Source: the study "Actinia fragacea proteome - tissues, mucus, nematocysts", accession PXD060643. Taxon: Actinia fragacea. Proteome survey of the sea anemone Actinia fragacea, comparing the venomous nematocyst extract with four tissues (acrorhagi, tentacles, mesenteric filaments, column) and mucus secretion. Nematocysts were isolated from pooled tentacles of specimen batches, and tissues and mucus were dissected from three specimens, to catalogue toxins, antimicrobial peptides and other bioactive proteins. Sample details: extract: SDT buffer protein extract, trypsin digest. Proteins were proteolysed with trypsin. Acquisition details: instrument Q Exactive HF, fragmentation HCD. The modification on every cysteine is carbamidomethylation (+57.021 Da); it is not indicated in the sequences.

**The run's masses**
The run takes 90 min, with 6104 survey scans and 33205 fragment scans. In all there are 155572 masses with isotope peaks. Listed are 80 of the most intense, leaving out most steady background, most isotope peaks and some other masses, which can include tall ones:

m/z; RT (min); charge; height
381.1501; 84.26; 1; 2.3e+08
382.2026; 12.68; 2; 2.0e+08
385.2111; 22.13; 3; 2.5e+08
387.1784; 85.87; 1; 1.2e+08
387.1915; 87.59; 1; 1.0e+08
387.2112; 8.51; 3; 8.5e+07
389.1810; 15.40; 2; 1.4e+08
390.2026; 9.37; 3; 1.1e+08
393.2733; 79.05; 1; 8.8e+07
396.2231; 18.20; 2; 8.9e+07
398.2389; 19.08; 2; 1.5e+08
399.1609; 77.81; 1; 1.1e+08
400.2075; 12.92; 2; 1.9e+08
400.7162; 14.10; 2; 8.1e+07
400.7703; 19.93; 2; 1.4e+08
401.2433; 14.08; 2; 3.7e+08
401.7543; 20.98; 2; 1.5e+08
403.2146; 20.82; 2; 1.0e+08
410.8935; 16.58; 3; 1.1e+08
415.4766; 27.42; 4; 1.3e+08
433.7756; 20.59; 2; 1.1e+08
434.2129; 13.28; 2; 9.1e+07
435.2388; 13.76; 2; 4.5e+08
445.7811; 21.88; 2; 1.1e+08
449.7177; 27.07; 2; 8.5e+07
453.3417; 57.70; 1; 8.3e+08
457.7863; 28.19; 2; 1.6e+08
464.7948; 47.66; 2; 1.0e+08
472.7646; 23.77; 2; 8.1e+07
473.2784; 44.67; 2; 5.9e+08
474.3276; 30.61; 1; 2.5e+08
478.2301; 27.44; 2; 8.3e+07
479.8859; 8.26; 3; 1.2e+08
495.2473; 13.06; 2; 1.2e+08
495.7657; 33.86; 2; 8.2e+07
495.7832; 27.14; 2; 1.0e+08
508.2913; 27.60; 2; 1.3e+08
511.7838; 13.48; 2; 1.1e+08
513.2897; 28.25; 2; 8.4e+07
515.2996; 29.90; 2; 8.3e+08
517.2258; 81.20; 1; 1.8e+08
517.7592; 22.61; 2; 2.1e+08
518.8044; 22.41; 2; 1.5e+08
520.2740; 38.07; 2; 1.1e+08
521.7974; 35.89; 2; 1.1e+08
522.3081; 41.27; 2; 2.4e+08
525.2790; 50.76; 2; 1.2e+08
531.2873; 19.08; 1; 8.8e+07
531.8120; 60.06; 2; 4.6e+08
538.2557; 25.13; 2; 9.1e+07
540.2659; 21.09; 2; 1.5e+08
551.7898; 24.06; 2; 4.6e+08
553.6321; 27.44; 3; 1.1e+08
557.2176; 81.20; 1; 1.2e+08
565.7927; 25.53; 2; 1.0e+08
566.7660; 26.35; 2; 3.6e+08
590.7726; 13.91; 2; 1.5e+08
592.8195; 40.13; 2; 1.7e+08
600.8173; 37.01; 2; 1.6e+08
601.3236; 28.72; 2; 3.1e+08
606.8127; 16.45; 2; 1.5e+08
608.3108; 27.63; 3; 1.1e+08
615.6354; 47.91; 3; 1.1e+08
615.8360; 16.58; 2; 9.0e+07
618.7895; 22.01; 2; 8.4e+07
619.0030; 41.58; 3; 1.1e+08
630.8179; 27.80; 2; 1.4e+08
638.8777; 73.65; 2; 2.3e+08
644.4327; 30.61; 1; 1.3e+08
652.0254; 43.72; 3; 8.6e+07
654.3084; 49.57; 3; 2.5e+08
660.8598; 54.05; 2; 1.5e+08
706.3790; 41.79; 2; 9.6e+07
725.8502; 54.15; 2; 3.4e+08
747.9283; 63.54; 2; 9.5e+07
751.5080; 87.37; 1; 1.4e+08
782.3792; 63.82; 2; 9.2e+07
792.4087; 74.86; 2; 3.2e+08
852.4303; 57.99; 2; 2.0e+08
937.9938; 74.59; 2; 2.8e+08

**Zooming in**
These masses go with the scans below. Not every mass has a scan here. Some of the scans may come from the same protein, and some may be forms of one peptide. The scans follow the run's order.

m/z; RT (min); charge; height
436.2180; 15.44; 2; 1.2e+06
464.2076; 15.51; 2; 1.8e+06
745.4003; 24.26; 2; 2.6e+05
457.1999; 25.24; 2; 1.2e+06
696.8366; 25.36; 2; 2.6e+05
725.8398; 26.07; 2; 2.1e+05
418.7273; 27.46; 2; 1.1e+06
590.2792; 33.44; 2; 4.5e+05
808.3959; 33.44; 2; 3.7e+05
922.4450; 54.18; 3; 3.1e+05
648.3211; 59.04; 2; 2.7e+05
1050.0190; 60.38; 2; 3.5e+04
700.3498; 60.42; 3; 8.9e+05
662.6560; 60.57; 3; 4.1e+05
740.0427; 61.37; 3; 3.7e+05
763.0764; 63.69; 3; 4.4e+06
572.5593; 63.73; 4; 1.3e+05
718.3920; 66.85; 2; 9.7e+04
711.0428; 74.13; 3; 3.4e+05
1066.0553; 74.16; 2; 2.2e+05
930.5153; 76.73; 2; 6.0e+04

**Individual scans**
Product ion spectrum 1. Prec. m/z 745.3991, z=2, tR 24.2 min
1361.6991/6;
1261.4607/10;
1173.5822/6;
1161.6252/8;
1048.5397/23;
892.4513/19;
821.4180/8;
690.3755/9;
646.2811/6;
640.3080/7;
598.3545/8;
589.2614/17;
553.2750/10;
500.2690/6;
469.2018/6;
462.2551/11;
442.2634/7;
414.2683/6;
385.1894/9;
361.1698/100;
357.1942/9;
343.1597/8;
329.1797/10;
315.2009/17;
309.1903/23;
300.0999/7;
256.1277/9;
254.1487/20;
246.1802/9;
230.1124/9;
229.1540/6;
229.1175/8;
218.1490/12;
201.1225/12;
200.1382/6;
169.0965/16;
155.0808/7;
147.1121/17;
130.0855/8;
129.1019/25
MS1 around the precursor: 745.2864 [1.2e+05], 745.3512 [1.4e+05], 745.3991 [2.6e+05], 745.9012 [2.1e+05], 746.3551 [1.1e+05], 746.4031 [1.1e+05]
Possible sequences:
1. KAEIGVAMGSGTAVAK (good, 90%)
Peak identities: {"y1-H2O+": 129.1019, "y1-NH3+": 130.0855, "y1+": 147.1121, "b2+": 200.1382, "y2-NH3+": 201.1225, "y2+": 218.1490, "internal-GTA": 230.1124, "b3+": 329.1797, "a4+": 414.2683, "b4+": 442.2634, "b6+": 598.3545, "y8+": 690.3755, "y9+": 821.4180, "y10+": 892.4513, "y12+": 1048.5397, "y13+": 1161.6252, "b13+": 1173.5822, "y15+": 1361.6991}

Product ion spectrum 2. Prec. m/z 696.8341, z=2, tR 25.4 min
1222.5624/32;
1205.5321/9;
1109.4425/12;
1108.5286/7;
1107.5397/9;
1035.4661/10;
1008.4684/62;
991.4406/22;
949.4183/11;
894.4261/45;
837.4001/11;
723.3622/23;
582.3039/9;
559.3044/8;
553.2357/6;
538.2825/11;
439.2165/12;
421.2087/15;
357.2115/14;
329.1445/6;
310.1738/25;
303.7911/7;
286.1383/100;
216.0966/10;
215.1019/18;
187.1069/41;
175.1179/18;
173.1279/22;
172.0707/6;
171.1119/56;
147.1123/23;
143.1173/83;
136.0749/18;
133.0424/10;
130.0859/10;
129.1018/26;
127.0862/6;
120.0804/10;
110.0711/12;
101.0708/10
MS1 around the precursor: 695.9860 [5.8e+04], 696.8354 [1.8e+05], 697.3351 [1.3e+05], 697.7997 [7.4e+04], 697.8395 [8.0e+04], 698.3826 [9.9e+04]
Possible sequences:
1. AVDVNGNGQVEYK (good, 90%)
Peak identities: {"Imm-Q": 101.0708, "y1-H2O+": 129.1018, "y1-NH3+": 130.0859, "Imm-Y": 136.0749, "a2+": 143.1173, "y1+": 147.1123, "b2+": 171.1119, "internal-NG": 172.0707, "internal-VD-CO": 187.1069, "internal-VD": 215.1019, "b3+": 286.1383, "y2+": 310.1738, "internal-DVN": 329.1445, "y3-H2O+": 421.2087, "y3+": 439.2165, "y4+": 538.2825, "y6+": 723.3622, "y7+": 837.4001, "y8+": 894.4261, "y9-NH3+": 991.4406, "y9+": 1008.4684, "y10+": 1107.5397, "y11-NH3+": 1205.5321, "y11+": 1222.5624}

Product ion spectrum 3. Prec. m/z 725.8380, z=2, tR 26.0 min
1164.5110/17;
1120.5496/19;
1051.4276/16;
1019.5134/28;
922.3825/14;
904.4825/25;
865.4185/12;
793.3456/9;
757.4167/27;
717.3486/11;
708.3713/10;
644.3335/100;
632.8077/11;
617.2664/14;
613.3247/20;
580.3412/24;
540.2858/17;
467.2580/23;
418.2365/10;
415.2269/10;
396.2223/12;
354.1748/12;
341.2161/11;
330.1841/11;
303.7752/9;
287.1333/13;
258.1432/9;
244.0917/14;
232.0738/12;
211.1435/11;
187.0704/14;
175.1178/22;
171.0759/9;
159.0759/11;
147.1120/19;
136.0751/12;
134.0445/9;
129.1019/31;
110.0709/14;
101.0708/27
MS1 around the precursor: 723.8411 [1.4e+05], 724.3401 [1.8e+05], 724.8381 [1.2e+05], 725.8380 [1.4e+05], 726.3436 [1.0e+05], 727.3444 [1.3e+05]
Possible sequences:
1. ADGSTDFLPEKDR (good, 90%)
Peak identities: {"a2+": 159.0759, "y1+": 175.1178, "b2+": 187.0704, "internal-LP": 211.1435, "b3+": 244.0917, "internal-EK": 258.1432, "y3+": 418.2365, "y11++": 632.8077, "y5+": 644.3335, "y6+": 757.4167, "y7+": 904.4825, "y8+": 1019.5134, "y9+": 1120.5496}

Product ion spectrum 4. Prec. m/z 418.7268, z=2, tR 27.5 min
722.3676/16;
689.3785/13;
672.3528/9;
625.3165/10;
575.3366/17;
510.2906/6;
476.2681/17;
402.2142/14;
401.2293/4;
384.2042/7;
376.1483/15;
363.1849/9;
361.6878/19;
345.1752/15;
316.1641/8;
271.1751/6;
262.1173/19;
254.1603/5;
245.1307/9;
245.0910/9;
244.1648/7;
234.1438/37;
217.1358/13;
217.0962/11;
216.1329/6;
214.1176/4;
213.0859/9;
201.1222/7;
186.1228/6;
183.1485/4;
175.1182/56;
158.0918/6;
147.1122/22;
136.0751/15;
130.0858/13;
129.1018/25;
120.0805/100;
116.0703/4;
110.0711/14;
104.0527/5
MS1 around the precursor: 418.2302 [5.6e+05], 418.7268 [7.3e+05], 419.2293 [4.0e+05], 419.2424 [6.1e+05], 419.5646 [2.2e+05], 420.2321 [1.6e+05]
Possible sequences:
1. FNVLESK (firm, 99%)
Peak identities: {"Imm-F": 120.0805, "y1-H2O+": 129.1018, "y1-NH3+": 130.0858, "y1+": 147.1122, "internal-NV-CO": 186.1228, "internal-NV": 214.1176, "y2-H2O+": 216.1329, "y2+": 234.1438, "b2-NH3+": 245.0910, "b2+": 262.1173, "y3-H2O+": 345.1752, "y3+": 363.1849, "y4+": 476.2681, "y5+": 575.3366, "y6-NH3+": 672.3528, "y6+": 689.3785}

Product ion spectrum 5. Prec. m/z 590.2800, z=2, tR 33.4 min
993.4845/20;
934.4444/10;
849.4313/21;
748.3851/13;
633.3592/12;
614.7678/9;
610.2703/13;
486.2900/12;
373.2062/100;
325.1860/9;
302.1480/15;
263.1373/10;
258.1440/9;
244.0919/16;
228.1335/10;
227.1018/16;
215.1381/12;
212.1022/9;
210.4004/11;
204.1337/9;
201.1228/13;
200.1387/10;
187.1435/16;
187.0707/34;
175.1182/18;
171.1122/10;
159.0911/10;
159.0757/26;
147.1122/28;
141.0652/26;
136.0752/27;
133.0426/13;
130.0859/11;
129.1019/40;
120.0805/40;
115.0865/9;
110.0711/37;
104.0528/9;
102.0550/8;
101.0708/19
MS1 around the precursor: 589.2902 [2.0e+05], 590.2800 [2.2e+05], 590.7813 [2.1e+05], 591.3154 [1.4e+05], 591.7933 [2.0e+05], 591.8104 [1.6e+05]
Compared with scan 3, the neutral mass is about 271.12 Da lighter. The peaks in common include that scan's b2+ and b3+. Shifted by that mass: scan 3's y6+ to 486.2900 (y4+ here), y7+ to 633.3592 (y5+ here), y8+ to 748.3851 (y6+ here), y9+ to 849.4313 (y7+ here).
Possible sequences:
1. ADGSTDFLPEK (firm, 99%)
Peak identities: {"Imm-E": 102.0550, "Imm-F": 120.0805, "y1-H2O+": 129.1019, "y1-NH3+": 130.0859, "y1+": 147.1122, "a2+": 159.0757, "b2+": 187.0707, "internal-PE": 227.1018, "b3+": 244.0919, "y2-H2O+": 258.1440, "y3+": 373.2062, "y4+": 486.2900, "y5+": 633.3592, "y6+": 748.3851, "y7+": 849.4313, "y9+": 993.4845}

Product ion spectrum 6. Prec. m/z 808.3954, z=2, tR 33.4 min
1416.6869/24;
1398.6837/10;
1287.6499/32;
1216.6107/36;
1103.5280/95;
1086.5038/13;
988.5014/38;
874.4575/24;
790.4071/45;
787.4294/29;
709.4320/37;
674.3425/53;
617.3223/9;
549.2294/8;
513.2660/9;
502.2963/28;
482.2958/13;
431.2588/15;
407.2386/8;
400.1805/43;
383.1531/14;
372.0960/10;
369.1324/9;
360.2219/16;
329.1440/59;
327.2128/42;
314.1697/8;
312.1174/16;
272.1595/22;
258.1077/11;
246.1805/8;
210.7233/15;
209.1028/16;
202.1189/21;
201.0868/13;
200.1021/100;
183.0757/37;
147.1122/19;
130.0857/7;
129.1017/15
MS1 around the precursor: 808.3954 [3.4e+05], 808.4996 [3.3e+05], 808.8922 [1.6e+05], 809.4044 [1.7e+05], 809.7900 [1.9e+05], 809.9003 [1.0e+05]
Possible sequences:
1. AQEAIDNSIGDAANVK (firm, 99%)
Peak identities: {"y1-H2O+": 129.1017, "y1-NH3+": 130.0857, "y1+": 147.1122, "b2-NH3+": 183.0757, "b2+": 200.1021, "internal-EA": 201.0868, "y2+": 246.1805, "internal-QE": 258.1077, "b3-NH3+": 312.1174, "internal-EAI": 314.1697, "b3+": 329.1440, "y3+": 360.2219, "b4-NH3+": 383.1531, "b4+": 400.1805, "y4+": 431.2588, "y5+": 502.2963, "b5+": 513.2660, "y6+": 617.3223, "y7+": 674.3425, "y8+": 787.4294, "y9+": 874.4575, "y10+": 988.5014, "y11-NH3+": 1086.5038, "y11+": 1103.5280, "y12+": 1216.6107, "y13+": 1287.6499, "y14-H2O+": 1398.6837, "y14+": 1416.6869}

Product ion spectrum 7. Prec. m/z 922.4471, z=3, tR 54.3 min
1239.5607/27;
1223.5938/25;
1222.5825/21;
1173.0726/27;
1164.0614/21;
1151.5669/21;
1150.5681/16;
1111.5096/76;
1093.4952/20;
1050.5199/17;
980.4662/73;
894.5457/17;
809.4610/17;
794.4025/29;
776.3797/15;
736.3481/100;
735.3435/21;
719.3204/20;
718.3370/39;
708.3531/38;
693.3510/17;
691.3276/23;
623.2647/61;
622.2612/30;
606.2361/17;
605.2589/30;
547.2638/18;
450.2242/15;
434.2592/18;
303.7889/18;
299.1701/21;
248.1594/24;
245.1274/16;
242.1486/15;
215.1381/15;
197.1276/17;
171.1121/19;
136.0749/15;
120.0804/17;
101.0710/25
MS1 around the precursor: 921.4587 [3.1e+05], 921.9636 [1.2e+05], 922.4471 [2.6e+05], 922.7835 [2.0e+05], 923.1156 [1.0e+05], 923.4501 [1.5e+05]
Possible sequences:
1. GLQVVEHTCSITSLQMGETMQSVTK isolated at M+1 (good, 90%)
Peak identities: {"Imm-Q": 101.0710, "b2+": 171.1121, "y2+": 248.1594, "b3+": 299.1701, "y4+": 434.2592, "y6+": 693.3510, "y7+": 794.4025, "y9+": 980.4662, "b10-H2O+": 1093.4952, "b10+": 1111.5096, "y11+": 1239.5607}

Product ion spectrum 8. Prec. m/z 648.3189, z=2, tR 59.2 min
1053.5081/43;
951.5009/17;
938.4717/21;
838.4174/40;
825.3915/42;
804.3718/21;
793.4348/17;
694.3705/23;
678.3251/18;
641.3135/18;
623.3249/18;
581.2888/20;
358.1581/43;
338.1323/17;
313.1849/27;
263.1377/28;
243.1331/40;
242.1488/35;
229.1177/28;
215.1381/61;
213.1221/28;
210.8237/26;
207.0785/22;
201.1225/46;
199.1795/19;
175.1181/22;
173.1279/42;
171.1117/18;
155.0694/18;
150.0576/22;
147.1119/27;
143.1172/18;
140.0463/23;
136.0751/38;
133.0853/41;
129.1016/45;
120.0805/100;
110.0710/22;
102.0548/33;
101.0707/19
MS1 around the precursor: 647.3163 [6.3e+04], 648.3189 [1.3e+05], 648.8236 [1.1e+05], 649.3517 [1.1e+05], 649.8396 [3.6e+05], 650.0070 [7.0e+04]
Possible sequences:
1. IEDIFEDLSSK (firm, 99%)
Peak identities: {"Imm-E": 102.0548, "Imm-F": 120.0805, "y1-H2O+": 129.1016, "y1+": 147.1119, "a2+": 215.1381, "b2+": 243.1331, "b3+": 358.1581, "y6+": 678.3251, "y7+": 825.3915, "y8+": 938.4717, "y9+": 1053.5081}

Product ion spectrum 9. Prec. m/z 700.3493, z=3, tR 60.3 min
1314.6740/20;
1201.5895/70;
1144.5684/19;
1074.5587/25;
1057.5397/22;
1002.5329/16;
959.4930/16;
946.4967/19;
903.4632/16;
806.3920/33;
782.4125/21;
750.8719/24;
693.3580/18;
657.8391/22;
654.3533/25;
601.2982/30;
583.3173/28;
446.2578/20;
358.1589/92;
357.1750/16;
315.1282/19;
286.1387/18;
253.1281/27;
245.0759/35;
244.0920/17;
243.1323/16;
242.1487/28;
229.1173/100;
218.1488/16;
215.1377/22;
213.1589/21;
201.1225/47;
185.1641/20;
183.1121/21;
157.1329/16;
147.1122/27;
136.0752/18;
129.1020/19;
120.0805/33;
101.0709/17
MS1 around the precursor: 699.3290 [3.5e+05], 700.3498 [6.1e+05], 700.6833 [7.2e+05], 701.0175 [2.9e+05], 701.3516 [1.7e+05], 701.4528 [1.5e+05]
Possible sequences:
1. LDELQDALGSFQQAHDLAK (firm, 99%)
Peak identities: {"Imm-Q": 101.0709, "Imm-F": 120.0805, "y1-H2O+": 129.1020, "y1+": 147.1122, "a2+": 201.1225, "internal-EL-CO": 215.1377, "y2+": 218.1488, "b2+": 229.1173, "internal-LQ": 242.1487, "internal-EL": 243.1323, "internal-QD": 244.0920, "internal-DE": 245.0759, "internal-QDA": 315.1282, "internal-LQD": 357.1750, "b3+": 358.1589, "y4+": 446.2578, "y5+": 583.3173, "y11++": 601.2982, "y6+": 654.3533, "y12++": 657.8391, "y13++": 693.3580, "y14++": 750.8719, "y7+": 782.4125, "y15-NH3++": 806.3920, "y9+": 1057.5397, "y10+": 1144.5684, "y11+": 1201.5895, "y12+": 1314.6740}

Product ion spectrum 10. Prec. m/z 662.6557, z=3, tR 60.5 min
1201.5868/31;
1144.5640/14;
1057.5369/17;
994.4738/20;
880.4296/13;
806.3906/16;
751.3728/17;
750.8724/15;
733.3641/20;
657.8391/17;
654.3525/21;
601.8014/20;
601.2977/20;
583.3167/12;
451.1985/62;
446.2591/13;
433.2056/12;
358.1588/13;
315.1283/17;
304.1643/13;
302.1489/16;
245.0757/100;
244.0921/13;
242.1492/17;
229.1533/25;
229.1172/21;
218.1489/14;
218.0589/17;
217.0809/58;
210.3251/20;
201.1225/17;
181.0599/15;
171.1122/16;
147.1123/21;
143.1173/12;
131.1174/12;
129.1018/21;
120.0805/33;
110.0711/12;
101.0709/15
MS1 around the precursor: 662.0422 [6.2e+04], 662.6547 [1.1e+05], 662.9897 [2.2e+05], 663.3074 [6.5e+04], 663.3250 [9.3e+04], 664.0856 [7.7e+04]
Relative to scan 9, this peptide measures about 113.08 Da lighter. Recurring here: that scan's y5+, y6+, y9+, y10+, y11+, y11++, y12++ and y14++. Shifted by that mass: that scan's b3+ to 245.0757 (b2+ here).
Possible sequences:
1. DELQDALGSFQQAHDLAK (firm, 99%)
Peak identities: {"Imm-Q": 101.0709, "Imm-H": 110.0711, "Imm-F": 120.0805, "y1-H2O+": 129.1018, "internal-LG-CO": 143.1173, "y1+": 147.1123, "internal-LG": 171.1122, "y2-NH3+": 201.1225, "a2+": 217.0809, "y2+": 218.1489, "internal-DL": 229.1172, "internal-LQ": 242.1492, "internal-QD": 244.0921, "b2+": 245.0757, "internal-QDA": 315.1283, "b3+": 358.1588, "y4+": 446.2591, "y5+": 583.3167, "y11++": 601.2977, "y11++ isotope": 601.8014, "y6+": 654.3525, "y12++": 657.8391, "y14++": 750.8724, "y14++ isotope": 751.3728, "y15-NH3++": 806.3906, "y9+": 1057.5369, "y10+": 1144.5640, "y11+": 1201.5868}

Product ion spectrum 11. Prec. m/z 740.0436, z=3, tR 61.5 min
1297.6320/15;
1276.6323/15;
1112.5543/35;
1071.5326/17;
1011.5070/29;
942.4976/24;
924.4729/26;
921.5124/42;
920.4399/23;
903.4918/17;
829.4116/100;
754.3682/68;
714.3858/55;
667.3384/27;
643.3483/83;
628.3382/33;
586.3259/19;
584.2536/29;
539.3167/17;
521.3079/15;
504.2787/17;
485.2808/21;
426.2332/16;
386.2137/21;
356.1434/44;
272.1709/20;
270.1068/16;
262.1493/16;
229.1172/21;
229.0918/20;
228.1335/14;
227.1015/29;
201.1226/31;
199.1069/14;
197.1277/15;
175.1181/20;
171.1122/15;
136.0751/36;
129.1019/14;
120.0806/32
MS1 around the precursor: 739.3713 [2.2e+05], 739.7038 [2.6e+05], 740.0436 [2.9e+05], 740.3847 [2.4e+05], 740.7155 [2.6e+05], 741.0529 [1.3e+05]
Possible sequences:
1. NNNNQIHGLVTSGLSYLESR isolated at M+2 (good, 85%)
Peak identities: {"Imm-Y": 136.0751, "y1+": 175.1181, "b2+": 229.0918, "y2+": 262.1493, "y4+": 504.2787, "y5+": 667.3384, "y6+": 754.3682, "y8+": 924.4729, "y9+": 1011.5070, "y10+": 1112.5543}

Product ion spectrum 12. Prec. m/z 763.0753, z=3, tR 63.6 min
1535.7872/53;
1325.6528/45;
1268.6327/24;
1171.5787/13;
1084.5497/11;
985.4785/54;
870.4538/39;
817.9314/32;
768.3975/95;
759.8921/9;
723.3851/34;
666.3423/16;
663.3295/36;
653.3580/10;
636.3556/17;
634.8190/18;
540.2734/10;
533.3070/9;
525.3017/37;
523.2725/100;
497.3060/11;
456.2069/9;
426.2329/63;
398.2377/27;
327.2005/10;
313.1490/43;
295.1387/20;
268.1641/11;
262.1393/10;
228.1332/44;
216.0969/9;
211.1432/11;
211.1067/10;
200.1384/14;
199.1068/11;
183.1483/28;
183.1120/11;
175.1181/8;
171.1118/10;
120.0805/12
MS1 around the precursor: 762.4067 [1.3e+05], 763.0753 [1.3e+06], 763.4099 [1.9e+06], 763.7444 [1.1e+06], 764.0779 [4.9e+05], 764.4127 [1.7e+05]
Possible sequences:
1. INPTNIVPIGPSVDFSLPHNR (firm, 99%)
Peak identities: {"Imm-F": 120.0805, "internal-IG": 171.1118, "y1+": 175.1181, "internal-PI-CO": 183.1483, "internal-PT": 199.1068, "a2+": 200.1384, "b2-NH3+": 211.1067, "internal-PI": 211.1432, "internal-TN": 216.0969, "b2+": 228.1332, "y4++": 262.1393, "internal-PIG": 268.1641, "internal-NPT-H2O": 295.1387, "internal-NPT": 313.1490, "internal-NIV": 327.2005, "a4+": 398.2377, "b4+": 426.2329, "y4+": 523.2725, "internal-PTNIV": 525.3017, "b5+": 540.2734, "y11++": 634.8190, "y5+": 636.3556, "b6+": 653.3580, "y12++": 663.3295, "y6+": 723.3851, "y14-NH3++": 759.8921, "y14++": 768.3975, "y15++": 817.9314, "y7+": 870.4538, "y8+": 985.4785, "y9+": 1084.5497, "y10+": 1171.5787, "y11+": 1268.6327, "y12+": 1325.6528, "y14+": 1535.7872}

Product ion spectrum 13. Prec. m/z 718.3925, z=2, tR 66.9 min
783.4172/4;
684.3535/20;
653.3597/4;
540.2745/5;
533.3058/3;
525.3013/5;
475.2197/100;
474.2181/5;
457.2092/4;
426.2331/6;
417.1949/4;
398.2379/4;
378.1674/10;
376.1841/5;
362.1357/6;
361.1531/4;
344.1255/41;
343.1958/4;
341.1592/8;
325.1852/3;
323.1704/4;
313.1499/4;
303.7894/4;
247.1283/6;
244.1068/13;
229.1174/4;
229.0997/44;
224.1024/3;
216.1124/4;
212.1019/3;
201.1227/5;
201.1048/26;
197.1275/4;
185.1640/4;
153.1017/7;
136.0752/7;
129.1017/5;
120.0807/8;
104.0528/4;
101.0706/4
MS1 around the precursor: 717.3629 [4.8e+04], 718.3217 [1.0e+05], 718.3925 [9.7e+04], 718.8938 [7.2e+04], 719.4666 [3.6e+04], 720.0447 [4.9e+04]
Relative to scan 12, this peptide measures about 851.43 Da lighter. Shared peaks include that scan's b4+, b5+ and b6+. Shifted by that mass: that scan's y11+ to 417.1949 (y4+ here), y12+ to 474.2181 (y5+ here), y14+ to 684.3535 (y7+ here).
Possible sequences:
1. INPTNIVPIGPSVD (good, 90%)
Peak identities: {"b3+": 325.1852, "a4+": 398.2379, "y4+": 417.1949, "b4+": 426.2331, "y5+": 474.2181, "b5+": 540.2745, "b6+": 653.3597, "y7+": 684.3535, "y8+": 783.4172}

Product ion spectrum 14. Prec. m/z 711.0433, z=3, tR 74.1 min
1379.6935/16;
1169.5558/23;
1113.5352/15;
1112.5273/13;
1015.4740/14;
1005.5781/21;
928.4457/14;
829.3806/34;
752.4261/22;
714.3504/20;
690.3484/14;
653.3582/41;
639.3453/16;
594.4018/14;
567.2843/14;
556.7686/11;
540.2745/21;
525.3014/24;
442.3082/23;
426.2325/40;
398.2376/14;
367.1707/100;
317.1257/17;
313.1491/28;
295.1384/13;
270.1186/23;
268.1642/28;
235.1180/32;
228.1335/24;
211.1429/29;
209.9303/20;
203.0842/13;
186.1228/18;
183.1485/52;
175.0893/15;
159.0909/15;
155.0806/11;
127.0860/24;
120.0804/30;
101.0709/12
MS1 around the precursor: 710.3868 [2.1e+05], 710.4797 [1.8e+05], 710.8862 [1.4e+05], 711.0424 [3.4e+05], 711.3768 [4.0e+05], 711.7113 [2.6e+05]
Relative to scan 12, this peptide measures about 156.10 Da lighter. Recurring here: scan 12's b2+, b4+, b5+ and b6+. Shifted by that mass: scan 12's y4+ to 367.1707 (y3+ here), y6+ to 567.2843 (y5+ here), y7+ to 714.3504 (y6+ here), y8+ to 829.3806 (y7+ here), y9+ to 928.4457 (y8+ here).
Possible sequences:
1. INPTNIVPIGPSVDFSLPHN (firm, 99%)
Peak identities: {"Imm-F": 120.0804, "internal-GP-CO": 127.0860, "internal-GP": 155.0806, "internal-PI-CO": 183.1485, "internal-PI": 211.1429, "b2+": 228.1335, "internal-PH": 235.1180, "internal-PIG": 268.1642, "y2+": 270.1186, "internal-NPT-H2O": 295.1384, "internal-NPT": 313.1491, "y3+": 367.1707, "a4+": 398.2376, "b4+": 426.2325, "internal-PTNIV": 525.3014, "b5+": 540.2745, "y10++": 556.7686, "y5+": 567.2843, "b6+": 653.3582, "y13++": 690.3484, "y6+": 714.3504, "b7+": 752.4261, "y7+": 829.3806, "y8+": 928.4457, "y9+": 1015.4740, "y10+": 1112.5273, "y10+ isotope": 1113.5352, "y11+": 1169.5558, "y13+": 1379.6935}

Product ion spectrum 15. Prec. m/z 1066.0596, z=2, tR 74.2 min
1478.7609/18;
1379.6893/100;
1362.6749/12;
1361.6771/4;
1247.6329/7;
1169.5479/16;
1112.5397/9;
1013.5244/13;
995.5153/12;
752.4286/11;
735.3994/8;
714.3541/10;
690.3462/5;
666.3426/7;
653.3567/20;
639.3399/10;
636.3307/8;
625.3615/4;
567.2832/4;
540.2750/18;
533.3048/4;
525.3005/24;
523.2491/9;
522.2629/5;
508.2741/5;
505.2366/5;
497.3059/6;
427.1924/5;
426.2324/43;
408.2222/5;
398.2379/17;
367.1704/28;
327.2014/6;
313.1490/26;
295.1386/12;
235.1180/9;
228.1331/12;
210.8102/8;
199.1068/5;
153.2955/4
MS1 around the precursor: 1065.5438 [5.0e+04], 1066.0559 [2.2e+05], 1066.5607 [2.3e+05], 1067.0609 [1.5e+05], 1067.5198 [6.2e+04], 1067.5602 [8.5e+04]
Same neutral mass as scan 14, at another charge and at about the same time. The peaks in common include scan 14's b7+, y3+, y5+, y6+, y10+, y11+, y13+ and y13++.
Possible sequences:
1. INPTNIVPIGPSVDFSLPHN (firm, 99%)
Peak identities: {"internal-PT": 199.1068, "b2+": 228.1331, "internal-PH": 235.1180, "internal-NPT-H2O": 295.1386, "internal-NPT": 313.1490, "internal-NIV": 327.2014, "y3+": 367.1704, "a4+": 398.2379, "b4-H2O+": 408.2222, "b4+": 426.2324, "internal-NPTN": 427.1924, "b5-H2O+": 522.2629, "b5-NH3+": 523.2491, "internal-PTNIV": 525.3005, "b5+": 540.2750, "y5+": 567.2832, "a6+": 625.3615, "b6-NH3+": 636.3307, "b6+": 653.3567, "y13++": 690.3462, "y6+": 714.3541, "b7-NH3+": 735.3994, "b7+": 752.4286, "y10+": 1112.5397, "y11+": 1169.5479, "y13-H2O+": 1361.6771, "y13-NH3+": 1362.6749, "y13+": 1379.6893, "y14+": 1478.7609}

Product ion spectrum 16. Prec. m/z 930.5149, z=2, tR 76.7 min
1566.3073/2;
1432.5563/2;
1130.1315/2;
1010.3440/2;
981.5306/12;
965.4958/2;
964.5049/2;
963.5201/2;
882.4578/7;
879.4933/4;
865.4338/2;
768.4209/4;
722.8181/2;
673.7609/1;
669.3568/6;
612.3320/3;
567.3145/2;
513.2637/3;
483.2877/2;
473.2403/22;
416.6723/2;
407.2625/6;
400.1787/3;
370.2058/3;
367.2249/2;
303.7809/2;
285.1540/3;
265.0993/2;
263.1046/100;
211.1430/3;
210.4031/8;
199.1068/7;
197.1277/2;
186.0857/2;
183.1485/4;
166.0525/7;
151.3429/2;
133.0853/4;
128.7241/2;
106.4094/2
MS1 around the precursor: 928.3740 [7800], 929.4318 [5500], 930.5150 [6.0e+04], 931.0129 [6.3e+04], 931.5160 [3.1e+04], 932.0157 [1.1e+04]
Possible sequences:
1. VDVGQIGVNVPIPVPLPM(ox) (fair, 80%)
2. VDVGQIGVNVPIPVPLP(ox)M (speculative, 10%)
Peak identities under the best match: {"y1+": 166.0525, "internal-PI-CO": 183.1485, "internal-GQ": 186.0857, "internal-VP": 197.1277, "y2-CH4SO+": 199.1068, "internal-PI": 211.1430, "y2+": 263.1046, "internal-VGQ": 285.1540, "internal-GVNV": 370.2058, "internal-DVGQ": 400.1787, "internal-VPIP": 407.2625, "y4+": 473.2403, "b6+": 612.3320, "b7+": 669.3568, "b8+": 768.4209, "b9-NH3+": 865.4338, "y8+": 879.4933, "b9+": 882.4578, "b10-H2O+": 963.5201, "b10-NH3+": 964.5049, "b10+": 981.5306}

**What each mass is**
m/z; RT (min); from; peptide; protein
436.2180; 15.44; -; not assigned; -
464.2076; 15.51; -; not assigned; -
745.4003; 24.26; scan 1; KAEIGVAMGSGTAVAK; Calcium-transporting ATPase (A0A6P8J171)
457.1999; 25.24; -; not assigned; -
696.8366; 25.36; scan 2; AVDVNGNGQVEYK; Calmodulin-like (A0A6P8IDX1)
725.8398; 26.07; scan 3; ADGSTDFLPEKDR; Uncharacterized protein LOC116295164 (A0A6P8I1K6)
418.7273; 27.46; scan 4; FNVLESK; Calcium-transporting ATPase (A0A6P8J171)
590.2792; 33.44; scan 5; ADGSTDFLPEK; Uncharacterized protein LOC116295164 (A0A6P8I1K6)
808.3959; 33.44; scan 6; AQEAIDNSIGDAANVK; Outer dynein arm-docking complex subunit 4 (A0A6P8HWR0)
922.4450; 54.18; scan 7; GLQVVEHTCSITSLQMGETMQSVTK isolated at M+1; methylmalonate-semialdehyde dehydrogenase (CoA acylating) (A0A6P8IA40)
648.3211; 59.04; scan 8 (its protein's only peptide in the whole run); IEDIFEDLSSK; Rab9 effector protein with kelch motifs-like (A0A6P8J9M3) (rests on one peptide)
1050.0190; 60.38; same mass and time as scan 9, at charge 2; LDELQDALGSFQQAHDLAK; Outer dynein arm-docking complex subunit 4 (A0A6P8HWR0)
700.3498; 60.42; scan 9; LDELQDALGSFQQAHDLAK; Outer dynein arm-docking complex subunit 4 (A0A6P8HWR0)
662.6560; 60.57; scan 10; DELQDALGSFQQAHDLAK; Outer dynein arm-docking complex subunit 4 (A0A6P8HWR0)
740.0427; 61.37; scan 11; NNNNQIHGLVTSGLSYLESR isolated at M+2; Outer dynein arm-docking complex subunit 4 (A0A6P8HWR0)
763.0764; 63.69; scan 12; INPTNIVPIGPSVDFSLPHNR; Uncharacterized protein LOC116295164 (A0A6P8I1K6)
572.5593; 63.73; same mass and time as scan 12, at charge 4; INPTNIVPIGPSVDFSLPHNR; Uncharacterized protein LOC116295164 (A0A6P8I1K6)
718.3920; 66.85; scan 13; INPTNIVPIGPSVD; Uncharacterized protein LOC116295164 (A0A6P8I1K6)
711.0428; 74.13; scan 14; INPTNIVPIGPSVDFSLPHN; Uncharacterized protein LOC116295164 (A0A6P8I1K6)
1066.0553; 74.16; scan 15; INPTNIVPIGPSVDFSLPHN; Uncharacterized protein LOC116295164 (A0A6P8I1K6)
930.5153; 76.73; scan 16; VDVGQIGVNVPIPVPLPM(ox) (site uncertain); methylmalonate-semialdehyde dehydrogenase (CoA acylating) (A0A6P8IA40)

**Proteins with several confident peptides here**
- Scans 1 and 4: 2 peptides of Calcium-transporting ATPase (LOC116307218, A0A6P8J171, Actinia tenebrosa). These scans cover residues 16-22 and 716-731 of its 1007 residues.
- Scans 3, 5, 12, 13, 14 and 15: 5 peptides of Uncharacterized protein LOC116295164 (LOC116295164, A0A6P8I1K6, Actinia tenebrosa). These scans cover residues 11-23 and 277-297 of its 300 residues.
- Scans 6, 9, 10 and 11: 4 peptides of Outer dynein arm-docking complex subunit 4 (LOC116293695, A0A6P8HWR0, Actinia tenebrosa). These scans cover residues 135-150, 231-250 and 462-480 of its 571 residues.
- Scans 7 and 16: 2 peptides of methylmalonate-semialdehyde dehydrogenase (CoA acylating) (LOC116297478, A0A6P8IA40, Actinia tenebrosa). These scans cover residues 131-155 and 454-471 of its 524 residues.